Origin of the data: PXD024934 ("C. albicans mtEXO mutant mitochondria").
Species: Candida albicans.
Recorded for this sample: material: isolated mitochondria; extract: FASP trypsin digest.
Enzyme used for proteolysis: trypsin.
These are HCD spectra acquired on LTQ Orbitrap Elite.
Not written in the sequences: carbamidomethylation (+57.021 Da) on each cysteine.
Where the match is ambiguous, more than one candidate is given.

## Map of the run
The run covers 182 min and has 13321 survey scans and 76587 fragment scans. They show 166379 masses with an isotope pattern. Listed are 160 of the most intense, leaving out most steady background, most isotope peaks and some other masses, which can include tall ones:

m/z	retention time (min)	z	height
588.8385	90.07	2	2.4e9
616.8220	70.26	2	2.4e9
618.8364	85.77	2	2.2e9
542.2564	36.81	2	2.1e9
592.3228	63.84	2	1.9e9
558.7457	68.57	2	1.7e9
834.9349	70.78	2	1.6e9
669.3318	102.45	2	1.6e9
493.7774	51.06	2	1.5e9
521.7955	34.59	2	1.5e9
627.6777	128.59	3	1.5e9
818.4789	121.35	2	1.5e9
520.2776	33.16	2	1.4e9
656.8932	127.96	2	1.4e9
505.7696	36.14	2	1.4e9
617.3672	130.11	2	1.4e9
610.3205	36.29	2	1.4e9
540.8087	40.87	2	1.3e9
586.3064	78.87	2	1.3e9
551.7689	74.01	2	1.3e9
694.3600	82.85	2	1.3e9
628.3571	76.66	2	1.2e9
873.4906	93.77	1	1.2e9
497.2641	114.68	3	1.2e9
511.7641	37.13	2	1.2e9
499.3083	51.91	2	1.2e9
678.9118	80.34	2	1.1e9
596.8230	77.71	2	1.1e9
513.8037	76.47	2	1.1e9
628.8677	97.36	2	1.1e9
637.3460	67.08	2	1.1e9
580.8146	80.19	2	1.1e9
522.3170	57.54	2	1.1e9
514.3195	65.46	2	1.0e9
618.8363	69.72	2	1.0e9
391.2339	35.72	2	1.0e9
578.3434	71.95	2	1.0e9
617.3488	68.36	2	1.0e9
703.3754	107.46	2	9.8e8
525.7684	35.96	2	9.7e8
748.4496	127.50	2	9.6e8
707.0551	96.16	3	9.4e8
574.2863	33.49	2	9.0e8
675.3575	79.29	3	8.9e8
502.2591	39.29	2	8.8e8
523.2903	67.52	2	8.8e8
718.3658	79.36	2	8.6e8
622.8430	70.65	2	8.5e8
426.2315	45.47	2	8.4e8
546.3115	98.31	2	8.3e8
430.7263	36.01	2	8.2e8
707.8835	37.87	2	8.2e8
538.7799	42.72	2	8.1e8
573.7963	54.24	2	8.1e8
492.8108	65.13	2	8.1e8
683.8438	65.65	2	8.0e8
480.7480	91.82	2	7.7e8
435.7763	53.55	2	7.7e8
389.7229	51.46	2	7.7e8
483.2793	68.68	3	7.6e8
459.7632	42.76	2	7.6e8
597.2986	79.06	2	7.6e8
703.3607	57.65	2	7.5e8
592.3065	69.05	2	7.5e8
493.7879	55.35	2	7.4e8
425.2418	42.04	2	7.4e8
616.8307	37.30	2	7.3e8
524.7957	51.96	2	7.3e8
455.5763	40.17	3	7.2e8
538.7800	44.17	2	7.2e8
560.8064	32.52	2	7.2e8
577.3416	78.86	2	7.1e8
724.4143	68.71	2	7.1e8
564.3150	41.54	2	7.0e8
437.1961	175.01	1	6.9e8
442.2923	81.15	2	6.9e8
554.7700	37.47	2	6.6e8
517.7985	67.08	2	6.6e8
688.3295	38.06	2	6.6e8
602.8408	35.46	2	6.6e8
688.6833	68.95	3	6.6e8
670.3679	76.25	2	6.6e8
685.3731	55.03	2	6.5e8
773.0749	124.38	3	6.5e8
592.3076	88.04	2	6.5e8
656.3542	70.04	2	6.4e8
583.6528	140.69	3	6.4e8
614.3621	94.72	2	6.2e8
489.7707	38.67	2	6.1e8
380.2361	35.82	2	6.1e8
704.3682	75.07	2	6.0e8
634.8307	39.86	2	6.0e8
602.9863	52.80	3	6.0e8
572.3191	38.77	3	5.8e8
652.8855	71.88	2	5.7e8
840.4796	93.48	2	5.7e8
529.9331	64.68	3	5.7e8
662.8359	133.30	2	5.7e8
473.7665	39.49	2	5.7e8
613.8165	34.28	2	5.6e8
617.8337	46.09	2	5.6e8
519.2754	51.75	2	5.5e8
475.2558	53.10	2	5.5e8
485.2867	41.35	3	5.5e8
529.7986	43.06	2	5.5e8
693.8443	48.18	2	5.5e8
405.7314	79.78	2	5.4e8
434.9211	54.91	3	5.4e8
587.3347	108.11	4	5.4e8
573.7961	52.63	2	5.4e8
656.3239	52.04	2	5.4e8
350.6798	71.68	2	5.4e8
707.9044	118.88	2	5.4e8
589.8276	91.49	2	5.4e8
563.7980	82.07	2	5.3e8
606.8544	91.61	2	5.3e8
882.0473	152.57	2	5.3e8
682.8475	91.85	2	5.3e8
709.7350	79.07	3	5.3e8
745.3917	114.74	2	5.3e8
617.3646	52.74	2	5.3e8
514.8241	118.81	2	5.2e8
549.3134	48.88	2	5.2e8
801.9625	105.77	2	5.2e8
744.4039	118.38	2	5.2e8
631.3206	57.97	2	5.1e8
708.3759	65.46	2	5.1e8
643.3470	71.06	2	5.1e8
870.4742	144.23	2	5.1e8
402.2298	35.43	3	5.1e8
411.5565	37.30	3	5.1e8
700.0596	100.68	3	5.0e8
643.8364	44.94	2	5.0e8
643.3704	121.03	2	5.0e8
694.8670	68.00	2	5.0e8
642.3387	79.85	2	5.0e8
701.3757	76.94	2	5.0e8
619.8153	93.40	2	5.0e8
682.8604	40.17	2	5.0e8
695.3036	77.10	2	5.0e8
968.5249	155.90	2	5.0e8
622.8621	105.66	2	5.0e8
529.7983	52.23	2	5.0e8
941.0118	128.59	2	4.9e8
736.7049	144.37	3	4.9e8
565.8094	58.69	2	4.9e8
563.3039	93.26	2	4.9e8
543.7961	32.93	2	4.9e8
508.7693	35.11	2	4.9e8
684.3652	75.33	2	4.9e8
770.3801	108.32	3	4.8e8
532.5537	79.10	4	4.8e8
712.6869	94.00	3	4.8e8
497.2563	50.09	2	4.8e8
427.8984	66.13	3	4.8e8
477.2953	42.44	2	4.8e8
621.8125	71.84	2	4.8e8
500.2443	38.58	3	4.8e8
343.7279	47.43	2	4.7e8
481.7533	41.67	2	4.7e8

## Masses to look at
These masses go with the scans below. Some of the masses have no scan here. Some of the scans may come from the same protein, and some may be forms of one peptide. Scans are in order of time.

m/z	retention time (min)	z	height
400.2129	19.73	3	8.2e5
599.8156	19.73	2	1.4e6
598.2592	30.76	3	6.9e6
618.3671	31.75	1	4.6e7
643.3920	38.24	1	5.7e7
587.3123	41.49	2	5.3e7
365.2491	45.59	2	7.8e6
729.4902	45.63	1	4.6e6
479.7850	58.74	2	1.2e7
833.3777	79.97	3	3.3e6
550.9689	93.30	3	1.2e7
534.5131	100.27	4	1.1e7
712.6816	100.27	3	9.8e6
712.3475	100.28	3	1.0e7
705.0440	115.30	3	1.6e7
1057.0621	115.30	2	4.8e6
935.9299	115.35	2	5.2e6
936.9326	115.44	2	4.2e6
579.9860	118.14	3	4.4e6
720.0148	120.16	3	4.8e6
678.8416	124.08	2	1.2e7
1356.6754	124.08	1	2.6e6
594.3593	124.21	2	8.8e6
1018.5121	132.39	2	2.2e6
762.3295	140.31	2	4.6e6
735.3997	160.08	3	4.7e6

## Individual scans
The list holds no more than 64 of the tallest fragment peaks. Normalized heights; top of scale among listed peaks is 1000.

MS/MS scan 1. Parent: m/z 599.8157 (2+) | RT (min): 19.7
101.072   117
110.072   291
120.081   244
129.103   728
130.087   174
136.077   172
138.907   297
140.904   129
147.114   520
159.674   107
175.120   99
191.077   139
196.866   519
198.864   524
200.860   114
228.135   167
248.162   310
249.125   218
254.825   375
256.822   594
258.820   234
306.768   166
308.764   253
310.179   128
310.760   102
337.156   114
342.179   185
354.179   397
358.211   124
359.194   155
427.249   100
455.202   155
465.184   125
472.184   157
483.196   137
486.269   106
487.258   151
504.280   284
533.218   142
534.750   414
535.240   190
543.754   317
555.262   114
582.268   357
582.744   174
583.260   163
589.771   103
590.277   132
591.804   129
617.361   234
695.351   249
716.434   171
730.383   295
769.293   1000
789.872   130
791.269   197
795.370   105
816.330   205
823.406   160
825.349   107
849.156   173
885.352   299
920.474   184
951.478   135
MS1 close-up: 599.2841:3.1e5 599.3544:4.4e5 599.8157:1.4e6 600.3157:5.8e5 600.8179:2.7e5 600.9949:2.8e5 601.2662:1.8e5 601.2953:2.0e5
Peaks accounted for: 101.072 is Imm-Q, 110.072 is Imm-H, 129.103 is y1-18, 130.087 is y1-17, 147.114 is y1, 248.162 is y2, 358.211 is y3-18, 359.194 is y3-17, 427.249 is y7(2+), 455.202 is a5, 465.184 is b5-18, 483.196 is b5, 486.269 is y4-18, 487.258 is y4-17, 504.280 is y4, 582.268 is b6, 617.361 is y5, 695.351 is b7, 716.434 is y6, 823.406 is b8, 951.478 is b9
Match: GSNSHVLQQTK
Estimated confidence: 0.99
From: T-complex protein 1 subunit zeta (CCT6, A0A1D8PMN9)

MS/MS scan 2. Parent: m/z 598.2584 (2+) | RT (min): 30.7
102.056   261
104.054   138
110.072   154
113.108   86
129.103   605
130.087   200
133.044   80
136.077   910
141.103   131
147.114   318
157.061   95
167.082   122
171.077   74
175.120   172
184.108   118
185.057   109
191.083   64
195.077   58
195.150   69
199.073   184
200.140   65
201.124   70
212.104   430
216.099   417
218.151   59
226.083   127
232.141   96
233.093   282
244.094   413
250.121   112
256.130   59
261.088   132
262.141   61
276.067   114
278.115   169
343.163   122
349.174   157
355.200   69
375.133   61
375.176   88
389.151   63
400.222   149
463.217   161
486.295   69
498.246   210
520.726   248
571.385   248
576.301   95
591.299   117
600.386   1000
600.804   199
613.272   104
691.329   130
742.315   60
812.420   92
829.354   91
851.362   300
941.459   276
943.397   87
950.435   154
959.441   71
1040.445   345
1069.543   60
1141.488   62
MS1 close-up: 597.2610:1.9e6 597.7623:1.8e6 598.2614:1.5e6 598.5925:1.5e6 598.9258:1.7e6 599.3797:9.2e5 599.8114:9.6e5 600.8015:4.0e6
Peaks accounted for: 102.056 is Imm-E, 129.103 is y1-18, 130.087 is y1-17, 133.044 is Imm-C(cam), 147.114 is y1, 216.099 is a2, 226.083 is b2-18, 244.094 is b2, 262.141 is y2, 343.163 is b3, 349.174 is y3, 375.133 is int VCD, 389.151 is int EVC, 463.217 is y4, 576.301 is y5, 691.329 is y6, 851.362 is y7, 950.435 is y8
Match: NEVCDLNSDK picked at isotope +2
Estimated confidence: 0.90
From: T-complex protein 1 subunit zeta (CCT6, A0A1D8PMN9)

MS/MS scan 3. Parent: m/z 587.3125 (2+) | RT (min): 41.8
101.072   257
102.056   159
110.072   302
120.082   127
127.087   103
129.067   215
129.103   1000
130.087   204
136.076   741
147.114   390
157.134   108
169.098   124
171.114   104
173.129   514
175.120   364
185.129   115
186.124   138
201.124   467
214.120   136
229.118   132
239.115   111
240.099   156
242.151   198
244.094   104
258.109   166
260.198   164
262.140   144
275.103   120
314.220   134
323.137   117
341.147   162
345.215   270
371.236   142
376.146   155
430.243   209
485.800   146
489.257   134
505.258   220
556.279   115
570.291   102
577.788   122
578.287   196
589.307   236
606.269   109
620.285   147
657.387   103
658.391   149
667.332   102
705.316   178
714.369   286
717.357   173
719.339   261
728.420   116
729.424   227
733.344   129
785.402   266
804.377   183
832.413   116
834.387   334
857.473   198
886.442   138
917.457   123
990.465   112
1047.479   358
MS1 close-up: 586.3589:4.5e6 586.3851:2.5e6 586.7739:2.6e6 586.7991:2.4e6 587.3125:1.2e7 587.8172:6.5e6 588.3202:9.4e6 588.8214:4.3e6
Peaks accounted for: 101.072 is a1, 102.056 is Imm-E, 129.103 is y1-18, 130.087 is y1-17, 147.114 is y1, 239.115 is b2-18, 240.099 is b2-17, 262.140 is y2, 341.147 is b3-17, 489.257 is y4, 667.332 is b6-18
Match: QQTVEVLNDK
Estimated confidence: 0.65
From: Mitochondrial intermembrane space cysteine motif-containing protein MIX23 (CAALFM_C600360CA, A0A1D8PPE1), if the peptide is right

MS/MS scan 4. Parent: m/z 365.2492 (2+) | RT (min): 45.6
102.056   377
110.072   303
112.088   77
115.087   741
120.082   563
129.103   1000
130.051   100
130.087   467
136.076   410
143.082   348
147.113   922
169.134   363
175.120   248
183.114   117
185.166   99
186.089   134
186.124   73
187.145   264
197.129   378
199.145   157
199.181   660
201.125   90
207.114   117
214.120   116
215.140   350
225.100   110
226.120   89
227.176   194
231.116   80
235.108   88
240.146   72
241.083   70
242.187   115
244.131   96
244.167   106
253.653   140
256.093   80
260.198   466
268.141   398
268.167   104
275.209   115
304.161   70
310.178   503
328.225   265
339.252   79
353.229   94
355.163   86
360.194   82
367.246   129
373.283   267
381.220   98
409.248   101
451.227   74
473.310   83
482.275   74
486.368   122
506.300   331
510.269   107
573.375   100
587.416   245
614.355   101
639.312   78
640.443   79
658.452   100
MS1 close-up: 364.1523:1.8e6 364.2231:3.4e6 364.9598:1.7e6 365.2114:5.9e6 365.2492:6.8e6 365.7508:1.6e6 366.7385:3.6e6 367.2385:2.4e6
Peaks accounted for: 115.087 is a2, 129.103 is y1-18, 130.087 is y1-17, 143.082 is b2, 147.113 is y1, 226.120 is b3-18, 242.187 is y2-18, 244.131 is b3, 260.198 is y2, 328.225 is int TIL, 373.283 is y3, 486.368 is y4, 587.416 is y5, 640.443 is y6-18, 658.452 is y6
Match: AATILIK
Estimated confidence: 0.99
From: T-complex protein 1 subunit zeta (CCT6, A0A1D8PMN9)

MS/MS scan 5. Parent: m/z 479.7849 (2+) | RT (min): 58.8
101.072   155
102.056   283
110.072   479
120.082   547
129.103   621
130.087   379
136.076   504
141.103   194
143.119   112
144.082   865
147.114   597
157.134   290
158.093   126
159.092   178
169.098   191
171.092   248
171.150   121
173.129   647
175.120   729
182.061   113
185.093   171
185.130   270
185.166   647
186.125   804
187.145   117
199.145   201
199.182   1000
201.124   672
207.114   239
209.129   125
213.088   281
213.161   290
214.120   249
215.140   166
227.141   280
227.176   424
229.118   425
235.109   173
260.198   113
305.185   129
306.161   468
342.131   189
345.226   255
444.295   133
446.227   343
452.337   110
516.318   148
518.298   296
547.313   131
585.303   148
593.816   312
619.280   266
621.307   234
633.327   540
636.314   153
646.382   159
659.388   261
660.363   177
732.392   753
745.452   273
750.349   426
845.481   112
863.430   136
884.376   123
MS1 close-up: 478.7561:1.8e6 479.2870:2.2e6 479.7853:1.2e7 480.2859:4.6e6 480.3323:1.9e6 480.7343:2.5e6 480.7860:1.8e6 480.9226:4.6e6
Peaks accounted for: 129.103 is y1-18, 130.087 is y1-17, 147.114 is y1, 199.182 is a2, 227.176 is b2, 260.198 is y2, 518.298 is y6, 633.327 is y7, 732.392 is y8, 845.481 is y9
Match: LLVDGSGGLK
Estimated confidence: 0.99
From: T-complex protein 1 subunit zeta (CCT6, A0A1D8PMN9)

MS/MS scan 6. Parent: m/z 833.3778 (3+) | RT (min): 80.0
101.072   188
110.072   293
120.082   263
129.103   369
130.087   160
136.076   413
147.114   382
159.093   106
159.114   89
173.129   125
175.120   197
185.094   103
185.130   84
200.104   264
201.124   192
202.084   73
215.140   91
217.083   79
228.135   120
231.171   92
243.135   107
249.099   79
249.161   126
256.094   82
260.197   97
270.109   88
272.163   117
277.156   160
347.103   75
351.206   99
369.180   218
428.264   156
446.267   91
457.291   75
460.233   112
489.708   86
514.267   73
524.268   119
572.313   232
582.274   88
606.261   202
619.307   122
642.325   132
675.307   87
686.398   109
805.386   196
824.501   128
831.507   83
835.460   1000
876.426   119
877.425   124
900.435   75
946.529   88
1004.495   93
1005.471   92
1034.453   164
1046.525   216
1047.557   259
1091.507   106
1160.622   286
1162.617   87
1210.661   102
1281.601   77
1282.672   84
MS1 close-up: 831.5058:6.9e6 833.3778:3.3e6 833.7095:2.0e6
Peaks accounted for: 101.072 is Imm-Q, 129.103 is y1-18, 130.087 is y1-17, 136.076 is Imm-Y, 147.114 is y1, 159.093 is Imm-W, 514.267 is b4, 619.307 is y5, 642.325 is b5, 805.386 is b6, 876.426 is b7, 877.425 is b7 13C, 1004.495 is b8, 1034.453 is y8
Match: RIDEQYAQCDALDNWTQNEK picked at isotope +1
Estimated confidence: 0.90
From: Mitochondrial intermembrane space cysteine motif-containing protein MIX23 (CAALFM_C600360CA, A0A1D8PPE1)

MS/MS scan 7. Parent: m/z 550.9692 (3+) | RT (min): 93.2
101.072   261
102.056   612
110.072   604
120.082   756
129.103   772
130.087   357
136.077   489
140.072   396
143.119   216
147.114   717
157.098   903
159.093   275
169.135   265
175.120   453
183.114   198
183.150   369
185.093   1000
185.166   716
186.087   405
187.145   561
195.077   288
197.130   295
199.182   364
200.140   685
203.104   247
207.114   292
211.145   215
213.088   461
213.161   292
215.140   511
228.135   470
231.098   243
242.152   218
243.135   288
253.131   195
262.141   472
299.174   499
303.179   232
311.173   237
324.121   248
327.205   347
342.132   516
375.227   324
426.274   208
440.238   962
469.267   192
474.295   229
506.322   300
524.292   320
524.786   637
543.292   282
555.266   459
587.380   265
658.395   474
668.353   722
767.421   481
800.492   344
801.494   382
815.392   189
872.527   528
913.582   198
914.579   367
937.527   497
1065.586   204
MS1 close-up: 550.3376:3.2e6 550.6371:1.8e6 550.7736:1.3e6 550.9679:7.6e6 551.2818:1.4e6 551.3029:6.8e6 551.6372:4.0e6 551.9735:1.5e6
Peaks accounted for: 101.072 is Imm-Q, 102.056 is a1, 110.072 is Imm-H, 175.120 is y1, 203.104 is a2, 213.088 is b2-18, 231.098 is b2, 299.174 is int IQG, 303.179 is y3, 342.132 is b3-18, 440.238 is y4, 469.267 is y9(2+), 524.292 is y10-18(2+), 524.786 is y10-17(2+), 555.266 is y5, 668.353 is y6, 767.421 is y7, 937.527 is y9, 1065.586 is y10
Match: ETELIQGLVLDHGAR
Estimated confidence: 0.99
From: T-complex protein 1 subunit zeta (CCT6, A0A1D8PMN9)

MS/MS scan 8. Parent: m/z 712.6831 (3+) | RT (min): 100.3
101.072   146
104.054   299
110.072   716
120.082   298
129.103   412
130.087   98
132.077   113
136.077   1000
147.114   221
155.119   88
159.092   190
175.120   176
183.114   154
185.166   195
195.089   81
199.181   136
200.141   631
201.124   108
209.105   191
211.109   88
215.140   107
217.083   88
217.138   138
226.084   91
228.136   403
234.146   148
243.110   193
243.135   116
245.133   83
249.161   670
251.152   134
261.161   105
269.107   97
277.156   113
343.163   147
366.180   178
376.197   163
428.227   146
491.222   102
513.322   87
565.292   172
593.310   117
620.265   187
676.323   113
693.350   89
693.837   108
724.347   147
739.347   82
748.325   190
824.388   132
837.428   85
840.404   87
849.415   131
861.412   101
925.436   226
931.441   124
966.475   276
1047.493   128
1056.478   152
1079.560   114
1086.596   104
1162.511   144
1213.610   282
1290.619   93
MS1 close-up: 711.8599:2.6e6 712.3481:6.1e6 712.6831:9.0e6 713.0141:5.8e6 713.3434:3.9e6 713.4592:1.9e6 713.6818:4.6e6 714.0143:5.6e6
Peaks accounted for: 101.072 is Imm-Q, 104.054 is Imm-M, 110.072 is Imm-H, 129.103 is y1-18, 130.087 is y1-17, 147.114 is y1, 200.141 is a2, 211.109 is b2-17, 228.136 is b2, 234.146 is y2, 343.163 is b3, 366.180 is int DLH, 428.227 is y4, 565.292 is y5, 593.310 is b5, 676.323 is y6-17, 693.350 is y6, 724.347 is b6, 824.388 is y7, 837.428 is b7, 840.404 is y14(2+), 925.436 is y8, 966.475 is b8, 1056.478 is y9, 1079.560 is b9
Match: NLDLHMIEIMTMQHGHSK picked at isotope +1
Estimated confidence: 0.99
From: T-complex protein 1 subunit zeta (CCT6, A0A1D8PMN9)

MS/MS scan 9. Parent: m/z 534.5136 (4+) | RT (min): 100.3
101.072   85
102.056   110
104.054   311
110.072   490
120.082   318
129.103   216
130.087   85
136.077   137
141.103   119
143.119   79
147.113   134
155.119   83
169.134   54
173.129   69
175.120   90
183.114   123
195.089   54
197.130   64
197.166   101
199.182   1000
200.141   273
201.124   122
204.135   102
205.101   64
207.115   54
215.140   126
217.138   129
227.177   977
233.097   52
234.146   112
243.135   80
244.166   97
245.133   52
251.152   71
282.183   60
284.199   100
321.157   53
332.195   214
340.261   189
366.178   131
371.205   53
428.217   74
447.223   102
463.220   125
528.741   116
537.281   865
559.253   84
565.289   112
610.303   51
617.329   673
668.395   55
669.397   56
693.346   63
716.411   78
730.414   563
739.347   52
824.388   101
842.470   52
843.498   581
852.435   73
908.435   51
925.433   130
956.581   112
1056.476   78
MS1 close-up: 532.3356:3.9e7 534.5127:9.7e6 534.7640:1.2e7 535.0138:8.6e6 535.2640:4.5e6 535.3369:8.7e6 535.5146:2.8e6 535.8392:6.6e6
Peaks accounted for: 101.072 is Imm-Q, 102.056 is Imm-E, 104.054 is Imm-M, 110.072 is Imm-H, 129.103 is y1-18, 130.087 is y1-17, 147.113 is y1, 200.141 is a2, 234.146 is y2, 366.178 is int DLH, 371.205 is y3, 463.220 is y8(2+), 528.741 is y9(2+), 565.289 is y5, 693.346 is y6, 824.388 is y7, 925.433 is y8, 1056.476 is y9
Match: NLDLHMIEIMTMQHGHSK
Estimated confidence: 0.99
From: T-complex protein 1 subunit zeta (CCT6, A0A1D8PMN9)
Probable second peptide in the scan: ILILGLDGAGK, 2+, precursor 535.34. Ions: 204.135 is y2, 227.177 is b2, 332.195 is y4, 340.261 is b3, 447.223 is y5, 617.329 is y7, 730.414 is y8, 843.498 is y9, 956.581 is y10

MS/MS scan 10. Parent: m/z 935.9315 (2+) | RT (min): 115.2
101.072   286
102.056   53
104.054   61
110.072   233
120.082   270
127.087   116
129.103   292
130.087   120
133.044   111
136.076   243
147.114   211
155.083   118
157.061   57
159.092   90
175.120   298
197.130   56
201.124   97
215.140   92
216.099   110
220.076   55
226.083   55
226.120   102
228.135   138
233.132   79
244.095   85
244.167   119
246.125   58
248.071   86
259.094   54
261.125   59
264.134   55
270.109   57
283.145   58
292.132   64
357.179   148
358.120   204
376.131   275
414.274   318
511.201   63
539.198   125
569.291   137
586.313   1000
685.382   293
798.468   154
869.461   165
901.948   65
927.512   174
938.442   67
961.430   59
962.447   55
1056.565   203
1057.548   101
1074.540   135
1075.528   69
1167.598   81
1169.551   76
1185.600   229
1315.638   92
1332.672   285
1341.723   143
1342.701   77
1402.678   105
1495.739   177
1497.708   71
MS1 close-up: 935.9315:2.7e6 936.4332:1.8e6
Peaks accounted for: 101.072 is Imm-Q, 102.056 is Imm-E, 120.082 is Imm-F, 133.044 is a1, 136.076 is Imm-Y, 159.092 is Imm-W, 175.120 is y1, 197.130 is int VP, 216.099 is int SQ, 220.076 is a2, 226.120 is int PQ, 248.071 is b2, 259.094 is int EE, 264.134 is int QY-28, 292.132 is int QY, 358.120 is b3-18, 376.131 is b3, 511.201 is a4, 539.198 is b4, 569.291 is y4-17, 586.313 is y4, 685.382 is y5, 798.468 is y6, 927.512 is y7, 1056.565 is y8, 1167.598 is y9-18, 1185.600 is y9, 1315.638 is y10-17, 1332.672 is y10, 1495.739 is y11
Match: CSQYFEEEIVPQWR
Estimated confidence: 0.99
From: Mitochondrial intermembrane space cysteine motif-containing protein MIX23 (CAALFM_C600360CA, A0A1D8PPE1)

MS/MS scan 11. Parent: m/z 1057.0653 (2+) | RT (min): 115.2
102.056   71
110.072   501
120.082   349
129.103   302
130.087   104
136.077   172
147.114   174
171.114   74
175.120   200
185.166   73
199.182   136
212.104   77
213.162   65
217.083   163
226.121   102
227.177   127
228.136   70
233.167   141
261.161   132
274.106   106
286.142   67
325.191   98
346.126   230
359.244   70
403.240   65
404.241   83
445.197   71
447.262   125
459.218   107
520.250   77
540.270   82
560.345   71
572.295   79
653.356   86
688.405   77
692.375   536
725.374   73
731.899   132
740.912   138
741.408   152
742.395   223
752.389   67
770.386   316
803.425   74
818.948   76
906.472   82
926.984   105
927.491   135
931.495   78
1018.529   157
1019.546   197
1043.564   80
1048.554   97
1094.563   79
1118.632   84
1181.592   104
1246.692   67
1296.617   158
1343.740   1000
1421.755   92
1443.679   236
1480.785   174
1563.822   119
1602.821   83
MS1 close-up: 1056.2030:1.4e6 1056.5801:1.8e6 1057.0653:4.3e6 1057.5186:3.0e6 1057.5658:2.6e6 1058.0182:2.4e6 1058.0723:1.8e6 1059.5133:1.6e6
Peaks accounted for: 102.056 is Imm-E, 110.072 is Imm-H, 120.082 is Imm-F, 175.120 is y1, 185.166 is int VI-28, 213.162 is int VI, 217.083 is int SE, 226.121 is int PQ, 228.136 is int QV, 233.167 is a2, 261.161 is b2, 274.106 is int SEG, 286.142 is int EGV, 325.191 is int PQV, 359.244 is y3, 459.218 is b4-18, 692.375 is y6, 731.899 is y13-18(2+), 740.912 is y13(2+), 741.408 is y13(2+) 13C, 742.395 is a7, 752.389 is b7-18, 770.386 is b7, 818.948 is y15(2+), 906.472 is y8, 926.984 is y17(2+), 927.491 is y17(2+) 13C, 1019.546 is y9, 1048.554 is prec-17(2+), 1094.563 is b10, 1118.632 is y10, 1246.692 is y11, 1343.740 is y12, 1421.755 is b13, 1480.785 is y13
Match: FISEGVHPQVIVDGFEIAR
Estimated confidence: 0.99
From: T-complex protein 1 subunit zeta (CCT6, A0A1D8PMN9)
Probable second peptide in the scan: LLSEEVFDYSQDQLTQAK, 2+, precursor 1057.52. Ions: 147.114 is y1, 227.177 is b2, 447.262 is y4, 560.345 is y5, 572.295 is b5, 688.405 is y6, 803.425 is y7, 931.495 is y8, 1018.529 is y9, 1181.592 is y10, 1296.617 is y11, 1443.679 is y12

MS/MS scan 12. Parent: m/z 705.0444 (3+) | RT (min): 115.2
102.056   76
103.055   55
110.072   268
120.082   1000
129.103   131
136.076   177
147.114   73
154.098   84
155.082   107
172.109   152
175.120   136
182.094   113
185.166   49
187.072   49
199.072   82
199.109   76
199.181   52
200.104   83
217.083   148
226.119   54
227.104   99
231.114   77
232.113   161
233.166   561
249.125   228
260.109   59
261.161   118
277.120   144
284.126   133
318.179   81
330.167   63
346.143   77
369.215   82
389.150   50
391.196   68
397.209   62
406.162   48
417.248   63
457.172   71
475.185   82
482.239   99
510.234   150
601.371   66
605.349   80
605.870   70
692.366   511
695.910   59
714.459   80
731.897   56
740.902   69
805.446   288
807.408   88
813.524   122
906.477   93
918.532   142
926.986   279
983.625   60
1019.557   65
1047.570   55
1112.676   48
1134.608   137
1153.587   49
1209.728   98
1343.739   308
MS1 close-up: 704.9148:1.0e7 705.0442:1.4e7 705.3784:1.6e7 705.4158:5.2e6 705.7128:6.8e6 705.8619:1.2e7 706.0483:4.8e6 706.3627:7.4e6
The same neutral mass as scan 11, at another charge and at about the same time. Recurring here: scan 11's b2, y1, y8, y9, y12, y13(2+) and y17(2+).
Peaks accounted for: 102.056 is Imm-E, 110.072 is Imm-H, 120.082 is Imm-F, 175.120 is y1, 187.072 is int EG, 199.072 is int SE-18, 217.083 is int SE, 226.119 is int PQ, 233.166 is a2, 249.125 is int FE-28, 261.161 is b2, 277.120 is int FE, 318.179 is y5(2+), 330.167 is int ISE, 731.897 is y13-18(2+), 740.902 is y13(2+), 807.408 is y7, 906.477 is y8, 926.986 is y17(2+), 1019.557 is y9, 1343.739 is y12
Match: FISEGVHPQVIVDGFEIAR
Estimated confidence: 0.99
From: T-complex protein 1 subunit zeta (CCT6, A0A1D8PMN9)
Probable second peptide in the scan: QAPEGIVIALVGNK, 2+, precursor 704.92. Ions: 147.114 is y1, 200.104 is b2, 417.248 is y4, 601.371 is y6, 714.459 is y7, 813.524 is y8, 983.625 is y10, 1112.676 is y11, 1209.728 is y12

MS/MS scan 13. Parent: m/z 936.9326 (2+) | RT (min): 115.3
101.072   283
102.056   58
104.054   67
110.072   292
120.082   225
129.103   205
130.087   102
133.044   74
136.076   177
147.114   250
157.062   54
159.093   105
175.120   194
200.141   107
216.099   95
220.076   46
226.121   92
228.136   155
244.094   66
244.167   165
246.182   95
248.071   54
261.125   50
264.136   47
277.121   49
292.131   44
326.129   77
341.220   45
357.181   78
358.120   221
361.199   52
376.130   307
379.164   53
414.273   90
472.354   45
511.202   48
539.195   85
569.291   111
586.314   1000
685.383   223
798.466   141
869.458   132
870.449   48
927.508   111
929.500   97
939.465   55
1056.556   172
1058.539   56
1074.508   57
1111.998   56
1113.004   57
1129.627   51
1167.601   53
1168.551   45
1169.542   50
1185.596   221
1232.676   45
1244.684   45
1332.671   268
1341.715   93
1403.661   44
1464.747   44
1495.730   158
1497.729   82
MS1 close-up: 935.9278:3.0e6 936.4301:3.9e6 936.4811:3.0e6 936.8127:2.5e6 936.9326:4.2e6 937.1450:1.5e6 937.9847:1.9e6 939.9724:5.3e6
Peaks accounted for: 101.072 is Imm-Q, 102.056 is Imm-E, 120.082 is Imm-F, 133.044 is a1, 136.076 is Imm-Y, 159.093 is Imm-W, 175.120 is y1, 216.099 is int SQ, 220.076 is a2, 226.121 is int PQ, 248.071 is b2, 264.136 is int QY-28, 277.121 is int FE, 292.131 is int QY, 358.120 is b3-18, 361.199 is y2, 376.130 is b3, 379.164 is int SQY, 511.202 is a4, 539.195 is b4, 569.291 is y4-17, 586.314 is y4, 685.383 is y5, 798.466 is y6, 927.508 is y7, 1056.556 is y8, 1185.596 is y9, 1332.671 is y10, 1495.730 is y11
Match: CSQYFEEEIVPQWR picked at isotope +2
Estimated confidence: 0.99
From: Mitochondrial intermembrane space cysteine motif-containing protein MIX23 (CAALFM_C600360CA, A0A1D8PPE1)

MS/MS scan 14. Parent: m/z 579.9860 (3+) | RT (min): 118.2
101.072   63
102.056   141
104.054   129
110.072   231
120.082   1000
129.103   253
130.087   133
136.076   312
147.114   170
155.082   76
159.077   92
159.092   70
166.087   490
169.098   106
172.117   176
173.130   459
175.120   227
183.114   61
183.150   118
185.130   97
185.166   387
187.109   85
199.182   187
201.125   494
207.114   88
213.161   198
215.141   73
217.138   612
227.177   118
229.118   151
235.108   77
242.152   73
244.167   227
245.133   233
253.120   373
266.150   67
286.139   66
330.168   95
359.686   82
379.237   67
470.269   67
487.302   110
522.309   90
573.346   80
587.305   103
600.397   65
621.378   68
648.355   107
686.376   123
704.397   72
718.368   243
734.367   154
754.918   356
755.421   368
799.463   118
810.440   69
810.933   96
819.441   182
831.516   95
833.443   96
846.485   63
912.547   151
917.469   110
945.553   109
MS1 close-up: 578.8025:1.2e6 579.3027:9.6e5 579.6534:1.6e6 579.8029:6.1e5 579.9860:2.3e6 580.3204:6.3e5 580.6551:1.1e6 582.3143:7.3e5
Peaks accounted for: 101.072 is Imm-Q, 102.056 is Imm-E, 120.082 is Imm-F, 175.120 is y1, 201.125 is a2, 229.118 is b2, 330.168 is b3, 487.302 is y4, 573.346 is y9(2+), 704.397 is y11(2+), 754.918 is y12(2+), 755.421 is y12(2+) 13C, 810.440 is y13-18(2+), 810.933 is y13-17(2+), 819.441 is y13(2+)
Match: VETFDREFLLQIAR picked at isotope +1
Estimated confidence: 0.85
From: T-complex protein 1 subunit zeta (CCT6, A0A1D8PMN9)

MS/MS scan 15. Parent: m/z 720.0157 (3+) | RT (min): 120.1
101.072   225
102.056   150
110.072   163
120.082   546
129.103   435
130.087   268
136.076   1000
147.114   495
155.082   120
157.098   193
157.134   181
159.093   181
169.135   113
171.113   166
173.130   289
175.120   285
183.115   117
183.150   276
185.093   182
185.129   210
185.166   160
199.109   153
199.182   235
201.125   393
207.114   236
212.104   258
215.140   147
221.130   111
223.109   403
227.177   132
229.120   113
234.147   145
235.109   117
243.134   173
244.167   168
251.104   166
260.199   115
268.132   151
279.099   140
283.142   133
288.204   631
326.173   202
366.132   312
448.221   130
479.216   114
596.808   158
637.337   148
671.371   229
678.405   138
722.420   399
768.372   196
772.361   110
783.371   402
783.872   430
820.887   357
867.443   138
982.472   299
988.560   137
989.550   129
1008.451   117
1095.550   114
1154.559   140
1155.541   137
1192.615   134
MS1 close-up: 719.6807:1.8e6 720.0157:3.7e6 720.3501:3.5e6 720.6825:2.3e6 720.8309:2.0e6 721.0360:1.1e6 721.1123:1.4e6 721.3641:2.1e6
Peaks accounted for: 102.056 is Imm-E, 120.082 is Imm-F, 136.076 is Imm-Y, 173.130 is a2, 175.120 is y1, 183.115 is b2-18, 201.125 is b2, 283.142 is int PNA, 288.204 is y2, 326.173 is int DLP, 366.132 is int SYD, 479.216 is b4, 678.405 is y5, 783.371 is y13(2+), 783.872 is y13(2+) 13C, 1154.559 is y9
Match: LSYDLPNAEEMTDKFDLR picked at isotope +1
Estimated confidence: 0.90
From: Mitochondrial intermembrane space cysteine motif-containing protein MIX23 (CAALFM_C600360CA, A0A1D8PPE1)

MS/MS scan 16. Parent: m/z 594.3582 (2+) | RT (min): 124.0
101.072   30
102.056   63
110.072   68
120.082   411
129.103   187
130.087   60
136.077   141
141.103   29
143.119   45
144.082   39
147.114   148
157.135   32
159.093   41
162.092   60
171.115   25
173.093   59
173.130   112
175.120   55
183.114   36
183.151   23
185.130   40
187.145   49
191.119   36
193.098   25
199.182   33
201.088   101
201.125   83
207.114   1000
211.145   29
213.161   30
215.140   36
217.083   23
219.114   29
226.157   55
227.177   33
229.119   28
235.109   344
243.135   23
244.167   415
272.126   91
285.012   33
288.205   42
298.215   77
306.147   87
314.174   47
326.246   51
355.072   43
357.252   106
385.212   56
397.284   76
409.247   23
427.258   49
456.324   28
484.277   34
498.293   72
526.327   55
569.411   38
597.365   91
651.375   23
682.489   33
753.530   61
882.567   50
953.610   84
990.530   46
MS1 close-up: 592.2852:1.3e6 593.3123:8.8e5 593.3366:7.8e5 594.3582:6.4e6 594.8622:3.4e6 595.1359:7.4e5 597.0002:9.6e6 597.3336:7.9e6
Peaks accounted for: 102.056 is Imm-E, 120.082 is Imm-F, 129.103 is y1-18, 130.087 is y1-17, 147.114 is y1, 157.135 is int AL-28, 173.093 is int AE-28, 183.151 is int IP-28, 185.130 is int AL, 191.119 is int FA-28, 199.182 is int LL-28, 201.088 is int AE, 207.114 is a2, 211.145 is int IP, 213.161 is int LV, 219.114 is int FA, 226.157 is y2-18, 227.177 is int LL, 235.109 is b2, 244.167 is y2, 272.126 is int AEA, 298.215 is int ALL, 306.147 is b3, 314.174 is int EAL, 326.246 is int LLV, 357.252 is y3, 385.212 is int AEAL, 397.284 is int ALLV, 427.258 is int EALL, 456.324 is y4, 569.411 is y5, 682.489 is y6, 753.530 is y7, 882.567 is y8, 953.610 is y9
Match: SFAEALLVIPK
Estimated confidence: 0.99
From: T-complex protein 1 subunit zeta (CCT6, A0A1D8PMN9)

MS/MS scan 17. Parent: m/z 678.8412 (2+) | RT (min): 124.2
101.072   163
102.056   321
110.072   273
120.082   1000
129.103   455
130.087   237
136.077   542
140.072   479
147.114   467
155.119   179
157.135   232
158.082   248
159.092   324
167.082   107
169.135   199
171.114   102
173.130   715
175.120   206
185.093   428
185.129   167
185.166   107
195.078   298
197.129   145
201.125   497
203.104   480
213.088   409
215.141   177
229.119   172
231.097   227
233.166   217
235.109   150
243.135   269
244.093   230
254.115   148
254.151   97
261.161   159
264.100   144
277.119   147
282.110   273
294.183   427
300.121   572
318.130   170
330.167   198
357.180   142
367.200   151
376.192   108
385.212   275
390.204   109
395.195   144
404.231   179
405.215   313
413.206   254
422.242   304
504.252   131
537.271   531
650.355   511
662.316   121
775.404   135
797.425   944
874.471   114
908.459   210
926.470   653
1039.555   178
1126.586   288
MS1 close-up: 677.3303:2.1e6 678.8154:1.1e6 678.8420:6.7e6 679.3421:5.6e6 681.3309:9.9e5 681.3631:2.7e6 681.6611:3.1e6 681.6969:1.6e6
Peaks accounted for: 101.072 is Imm-Q, 102.056 is a1, 120.082 is Imm-F, 129.103 is y1-18, 130.087 is y1-17, 147.114 is y1, 173.130 is int SL-28, 201.125 is int SL, 203.104 is a2, 213.088 is b2-18, 215.141 is int LE-28, 229.119 is int LD, 231.097 is b2, 233.166 is int FL-28, 243.135 is int LE, 244.093 is int DQ, 261.161 is int FL, 277.119 is int EF, 294.183 is y2, 300.121 is b3-18, 318.130 is b3, 330.167 is int SLE, 357.180 is int LDQ, 376.192 is int FLD, 390.204 is int LEF, 404.231 is y3-18, 405.215 is y3-17, 413.206 is b4-18, 422.242 is y3, 504.252 is int FLDQ, 537.271 is y4, 650.355 is y5, 797.425 is y6, 908.459 is y7-18, 926.470 is y7, 1039.555 is y8, 1126.586 is y9
Match: ETSLEFLDQFK
Estimated confidence: 0.99
From: T-complex protein 1 subunit zeta (CCT6, A0A1D8PMN9)

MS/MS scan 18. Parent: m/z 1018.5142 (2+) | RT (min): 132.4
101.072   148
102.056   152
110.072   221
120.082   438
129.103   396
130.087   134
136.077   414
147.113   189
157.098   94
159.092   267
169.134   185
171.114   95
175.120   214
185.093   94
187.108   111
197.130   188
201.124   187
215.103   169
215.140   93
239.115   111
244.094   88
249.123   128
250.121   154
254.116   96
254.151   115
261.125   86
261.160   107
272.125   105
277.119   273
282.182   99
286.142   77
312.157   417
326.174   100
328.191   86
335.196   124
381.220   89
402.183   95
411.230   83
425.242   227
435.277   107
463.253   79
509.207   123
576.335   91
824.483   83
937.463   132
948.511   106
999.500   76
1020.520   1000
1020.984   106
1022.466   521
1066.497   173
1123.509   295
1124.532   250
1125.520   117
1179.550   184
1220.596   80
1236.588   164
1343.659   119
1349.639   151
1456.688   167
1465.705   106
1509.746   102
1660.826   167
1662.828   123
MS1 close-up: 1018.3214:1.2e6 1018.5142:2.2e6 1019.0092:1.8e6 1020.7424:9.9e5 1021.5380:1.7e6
Peaks accounted for: 102.056 is Imm-E, 120.082 is Imm-F, 175.120 is y1, 249.123 is a2, 277.119 is b2, 1022.466 is y9, 1123.509 is y10, 1236.588 is y11, 1660.826 is y15
Match: FEVPVDLLTPESCISSSR
Estimated confidence: 0.90
From: Mitochondrial intermembrane space cysteine motif-containing protein MIX23 (CAALFM_C600360CA, A0A1D8PPE1)

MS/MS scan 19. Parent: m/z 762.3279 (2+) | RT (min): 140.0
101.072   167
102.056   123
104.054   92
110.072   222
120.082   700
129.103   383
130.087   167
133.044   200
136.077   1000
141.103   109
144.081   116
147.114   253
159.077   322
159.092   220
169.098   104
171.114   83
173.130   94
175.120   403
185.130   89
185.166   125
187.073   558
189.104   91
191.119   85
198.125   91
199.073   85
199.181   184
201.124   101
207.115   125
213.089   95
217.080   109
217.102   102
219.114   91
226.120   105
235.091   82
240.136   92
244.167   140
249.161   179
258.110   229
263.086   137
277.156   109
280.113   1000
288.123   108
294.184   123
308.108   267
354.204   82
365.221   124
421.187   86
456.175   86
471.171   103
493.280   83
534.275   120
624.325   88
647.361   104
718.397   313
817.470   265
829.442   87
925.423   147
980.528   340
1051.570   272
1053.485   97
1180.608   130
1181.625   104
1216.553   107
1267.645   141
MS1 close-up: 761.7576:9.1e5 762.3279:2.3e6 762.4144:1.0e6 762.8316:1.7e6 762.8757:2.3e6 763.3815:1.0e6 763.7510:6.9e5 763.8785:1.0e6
Peaks accounted for: 101.072 is Imm-Q, 104.054 is Imm-M, 120.082 is Imm-F, 129.103 is y1-18, 130.087 is y1-17, 133.044 is a1, 136.077 is Imm-Y, 147.114 is y1, 159.092 is Imm-W, 191.119 is int AF-28, 219.114 is int AF, 277.156 is y2-17, 280.113 is a2, 294.184 is y2, 308.108 is b2, 365.221 is y3, 471.171 is b3, 493.280 is y4, 624.325 is y5, 925.423 is y7, 1053.485 is y8, 1216.553 is y9
Match: CFYQDWMQAFK
Estimated confidence: 0.99
From: Mitochondrial intermembrane space cysteine motif-containing protein MIX23 (CAALFM_C600360CA, A0A1D8PPE1)
Probable second peptide in the scan: DAASEAYVAILMDR, 2+, precursor 762.87. Ions: 175.120 is y1, 187.073 is b2, 258.110 is b3, 421.187 is y3, 534.275 is y4, 647.361 is y5, 718.397 is y6, 817.470 is y7, 980.528 is y8, 1051.570 is y9, 1180.608 is y10, 1267.645 is y11

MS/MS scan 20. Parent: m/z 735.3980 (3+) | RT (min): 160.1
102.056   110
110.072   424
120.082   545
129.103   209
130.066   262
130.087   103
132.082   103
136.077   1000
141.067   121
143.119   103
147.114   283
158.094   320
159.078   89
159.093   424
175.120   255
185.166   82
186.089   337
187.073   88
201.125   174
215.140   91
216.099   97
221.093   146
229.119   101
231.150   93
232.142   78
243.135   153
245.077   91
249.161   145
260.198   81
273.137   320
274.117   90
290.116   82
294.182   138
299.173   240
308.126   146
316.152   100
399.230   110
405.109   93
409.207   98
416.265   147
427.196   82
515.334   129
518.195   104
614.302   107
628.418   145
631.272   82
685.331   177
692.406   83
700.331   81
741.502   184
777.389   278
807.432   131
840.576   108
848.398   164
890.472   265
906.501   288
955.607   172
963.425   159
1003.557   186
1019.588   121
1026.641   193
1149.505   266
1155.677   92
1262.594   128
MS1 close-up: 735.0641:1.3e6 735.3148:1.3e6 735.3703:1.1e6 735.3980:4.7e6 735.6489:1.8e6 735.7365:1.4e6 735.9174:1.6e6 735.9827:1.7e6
Peaks accounted for: 102.056 is Imm-E, 129.103 is y1-18, 130.087 is y1-17, 147.114 is y1, 158.094 is a2, 186.089 is b2, 260.198 is y2, 299.173 is b3, 777.389 is y6, 890.472 is y7, 1003.557 is y8
Match: NAISSATGIASNLLLCDELLK picked at isotope +1
Estimated confidence: 0.90
From: T-complex protein 1 subunit zeta (CCT6, A0A1D8PMN9)

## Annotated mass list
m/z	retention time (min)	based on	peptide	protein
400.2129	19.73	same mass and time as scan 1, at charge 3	GSNSHVLQQTK	CCT6
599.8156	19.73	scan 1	GSNSHVLQQTK	CCT6
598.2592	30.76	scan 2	NEVCDLNSDK picked at isotope +2	CCT6
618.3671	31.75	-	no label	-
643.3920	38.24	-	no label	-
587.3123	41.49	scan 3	QQTVEVLNDK (uncertain)	Mitochondrial intermembrane space cysteine motif-containing protein MIX23 (A0A1D8PPE1), if the peptide is right
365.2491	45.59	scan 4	AATILIK	CCT6
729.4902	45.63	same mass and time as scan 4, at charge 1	AATILIK	CCT6
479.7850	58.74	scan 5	LLVDGSGGLK	CCT6
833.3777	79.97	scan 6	RIDEQYAQCDALDNWTQNEK picked at isotope +1	Mitochondrial intermembrane space cysteine motif-containing protein MIX23 (A0A1D8PPE1)
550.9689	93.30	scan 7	ETELIQGLVLDHGAR	CCT6
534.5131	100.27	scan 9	NLDLHMIEIMTMQHGHSK	CCT6
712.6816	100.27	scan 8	NLDLHMIEIMTMQHGHSK picked at isotope +1	CCT6
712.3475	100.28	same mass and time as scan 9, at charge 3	NLDLHMIEIMTMQHGHSK	CCT6
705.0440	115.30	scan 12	FISEGVHPQVIVDGFEIAR	CCT6
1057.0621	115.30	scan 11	FISEGVHPQVIVDGFEIAR	CCT6
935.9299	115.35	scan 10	CSQYFEEEIVPQWR	Mitochondrial intermembrane space cysteine motif-containing protein MIX23 (A0A1D8PPE1)
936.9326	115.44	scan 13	CSQYFEEEIVPQWR picked at isotope +2	Mitochondrial intermembrane space cysteine motif-containing protein MIX23 (A0A1D8PPE1)
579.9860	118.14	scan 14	VETFDREFLLQIAR picked at isotope +1	CCT6
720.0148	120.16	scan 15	LSYDLPNAEEMTDKFDLR picked at isotope +1	Mitochondrial intermembrane space cysteine motif-containing protein MIX23 (A0A1D8PPE1)
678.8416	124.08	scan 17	ETSLEFLDQFK	CCT6
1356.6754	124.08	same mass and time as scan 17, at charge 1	ETSLEFLDQFK	CCT6
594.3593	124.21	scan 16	SFAEALLVIPK	CCT6
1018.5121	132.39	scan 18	FEVPVDLLTPESCISSSR	Mitochondrial intermembrane space cysteine motif-containing protein MIX23 (A0A1D8PPE1)
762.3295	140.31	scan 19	CFYQDWMQAFK	Mitochondrial intermembrane space cysteine motif-containing protein MIX23 (A0A1D8PPE1)
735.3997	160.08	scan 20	NAISSATGIASNLLLCDELLK picked at isotope +1	CCT6

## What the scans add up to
- Scans 1, 2, 4, 5, 7, 8, 9, 11, 12, 14, 16, 17 and 20: 11 peptides of T-complex protein 1 subunit zeta (CCT6, A0A1D8PMN9). These scans cover residues 47-56, 110-139, 142-155, 188-220, 282-291, 375-392, 446-456 and 509-529 of its 559 residues.
- Scans 6, 10, 13, 15, 18 and 19: 5 peptides of Mitochondrial intermembrane space cysteine motif-containing protein MIX23 (CAALFM_C600360CA, A0A1D8PPE1). These scans cover residues 9-26, 54-67, 98-115, 127-146 and 164-174 of its 181 residues. Scan 3 may belong here too.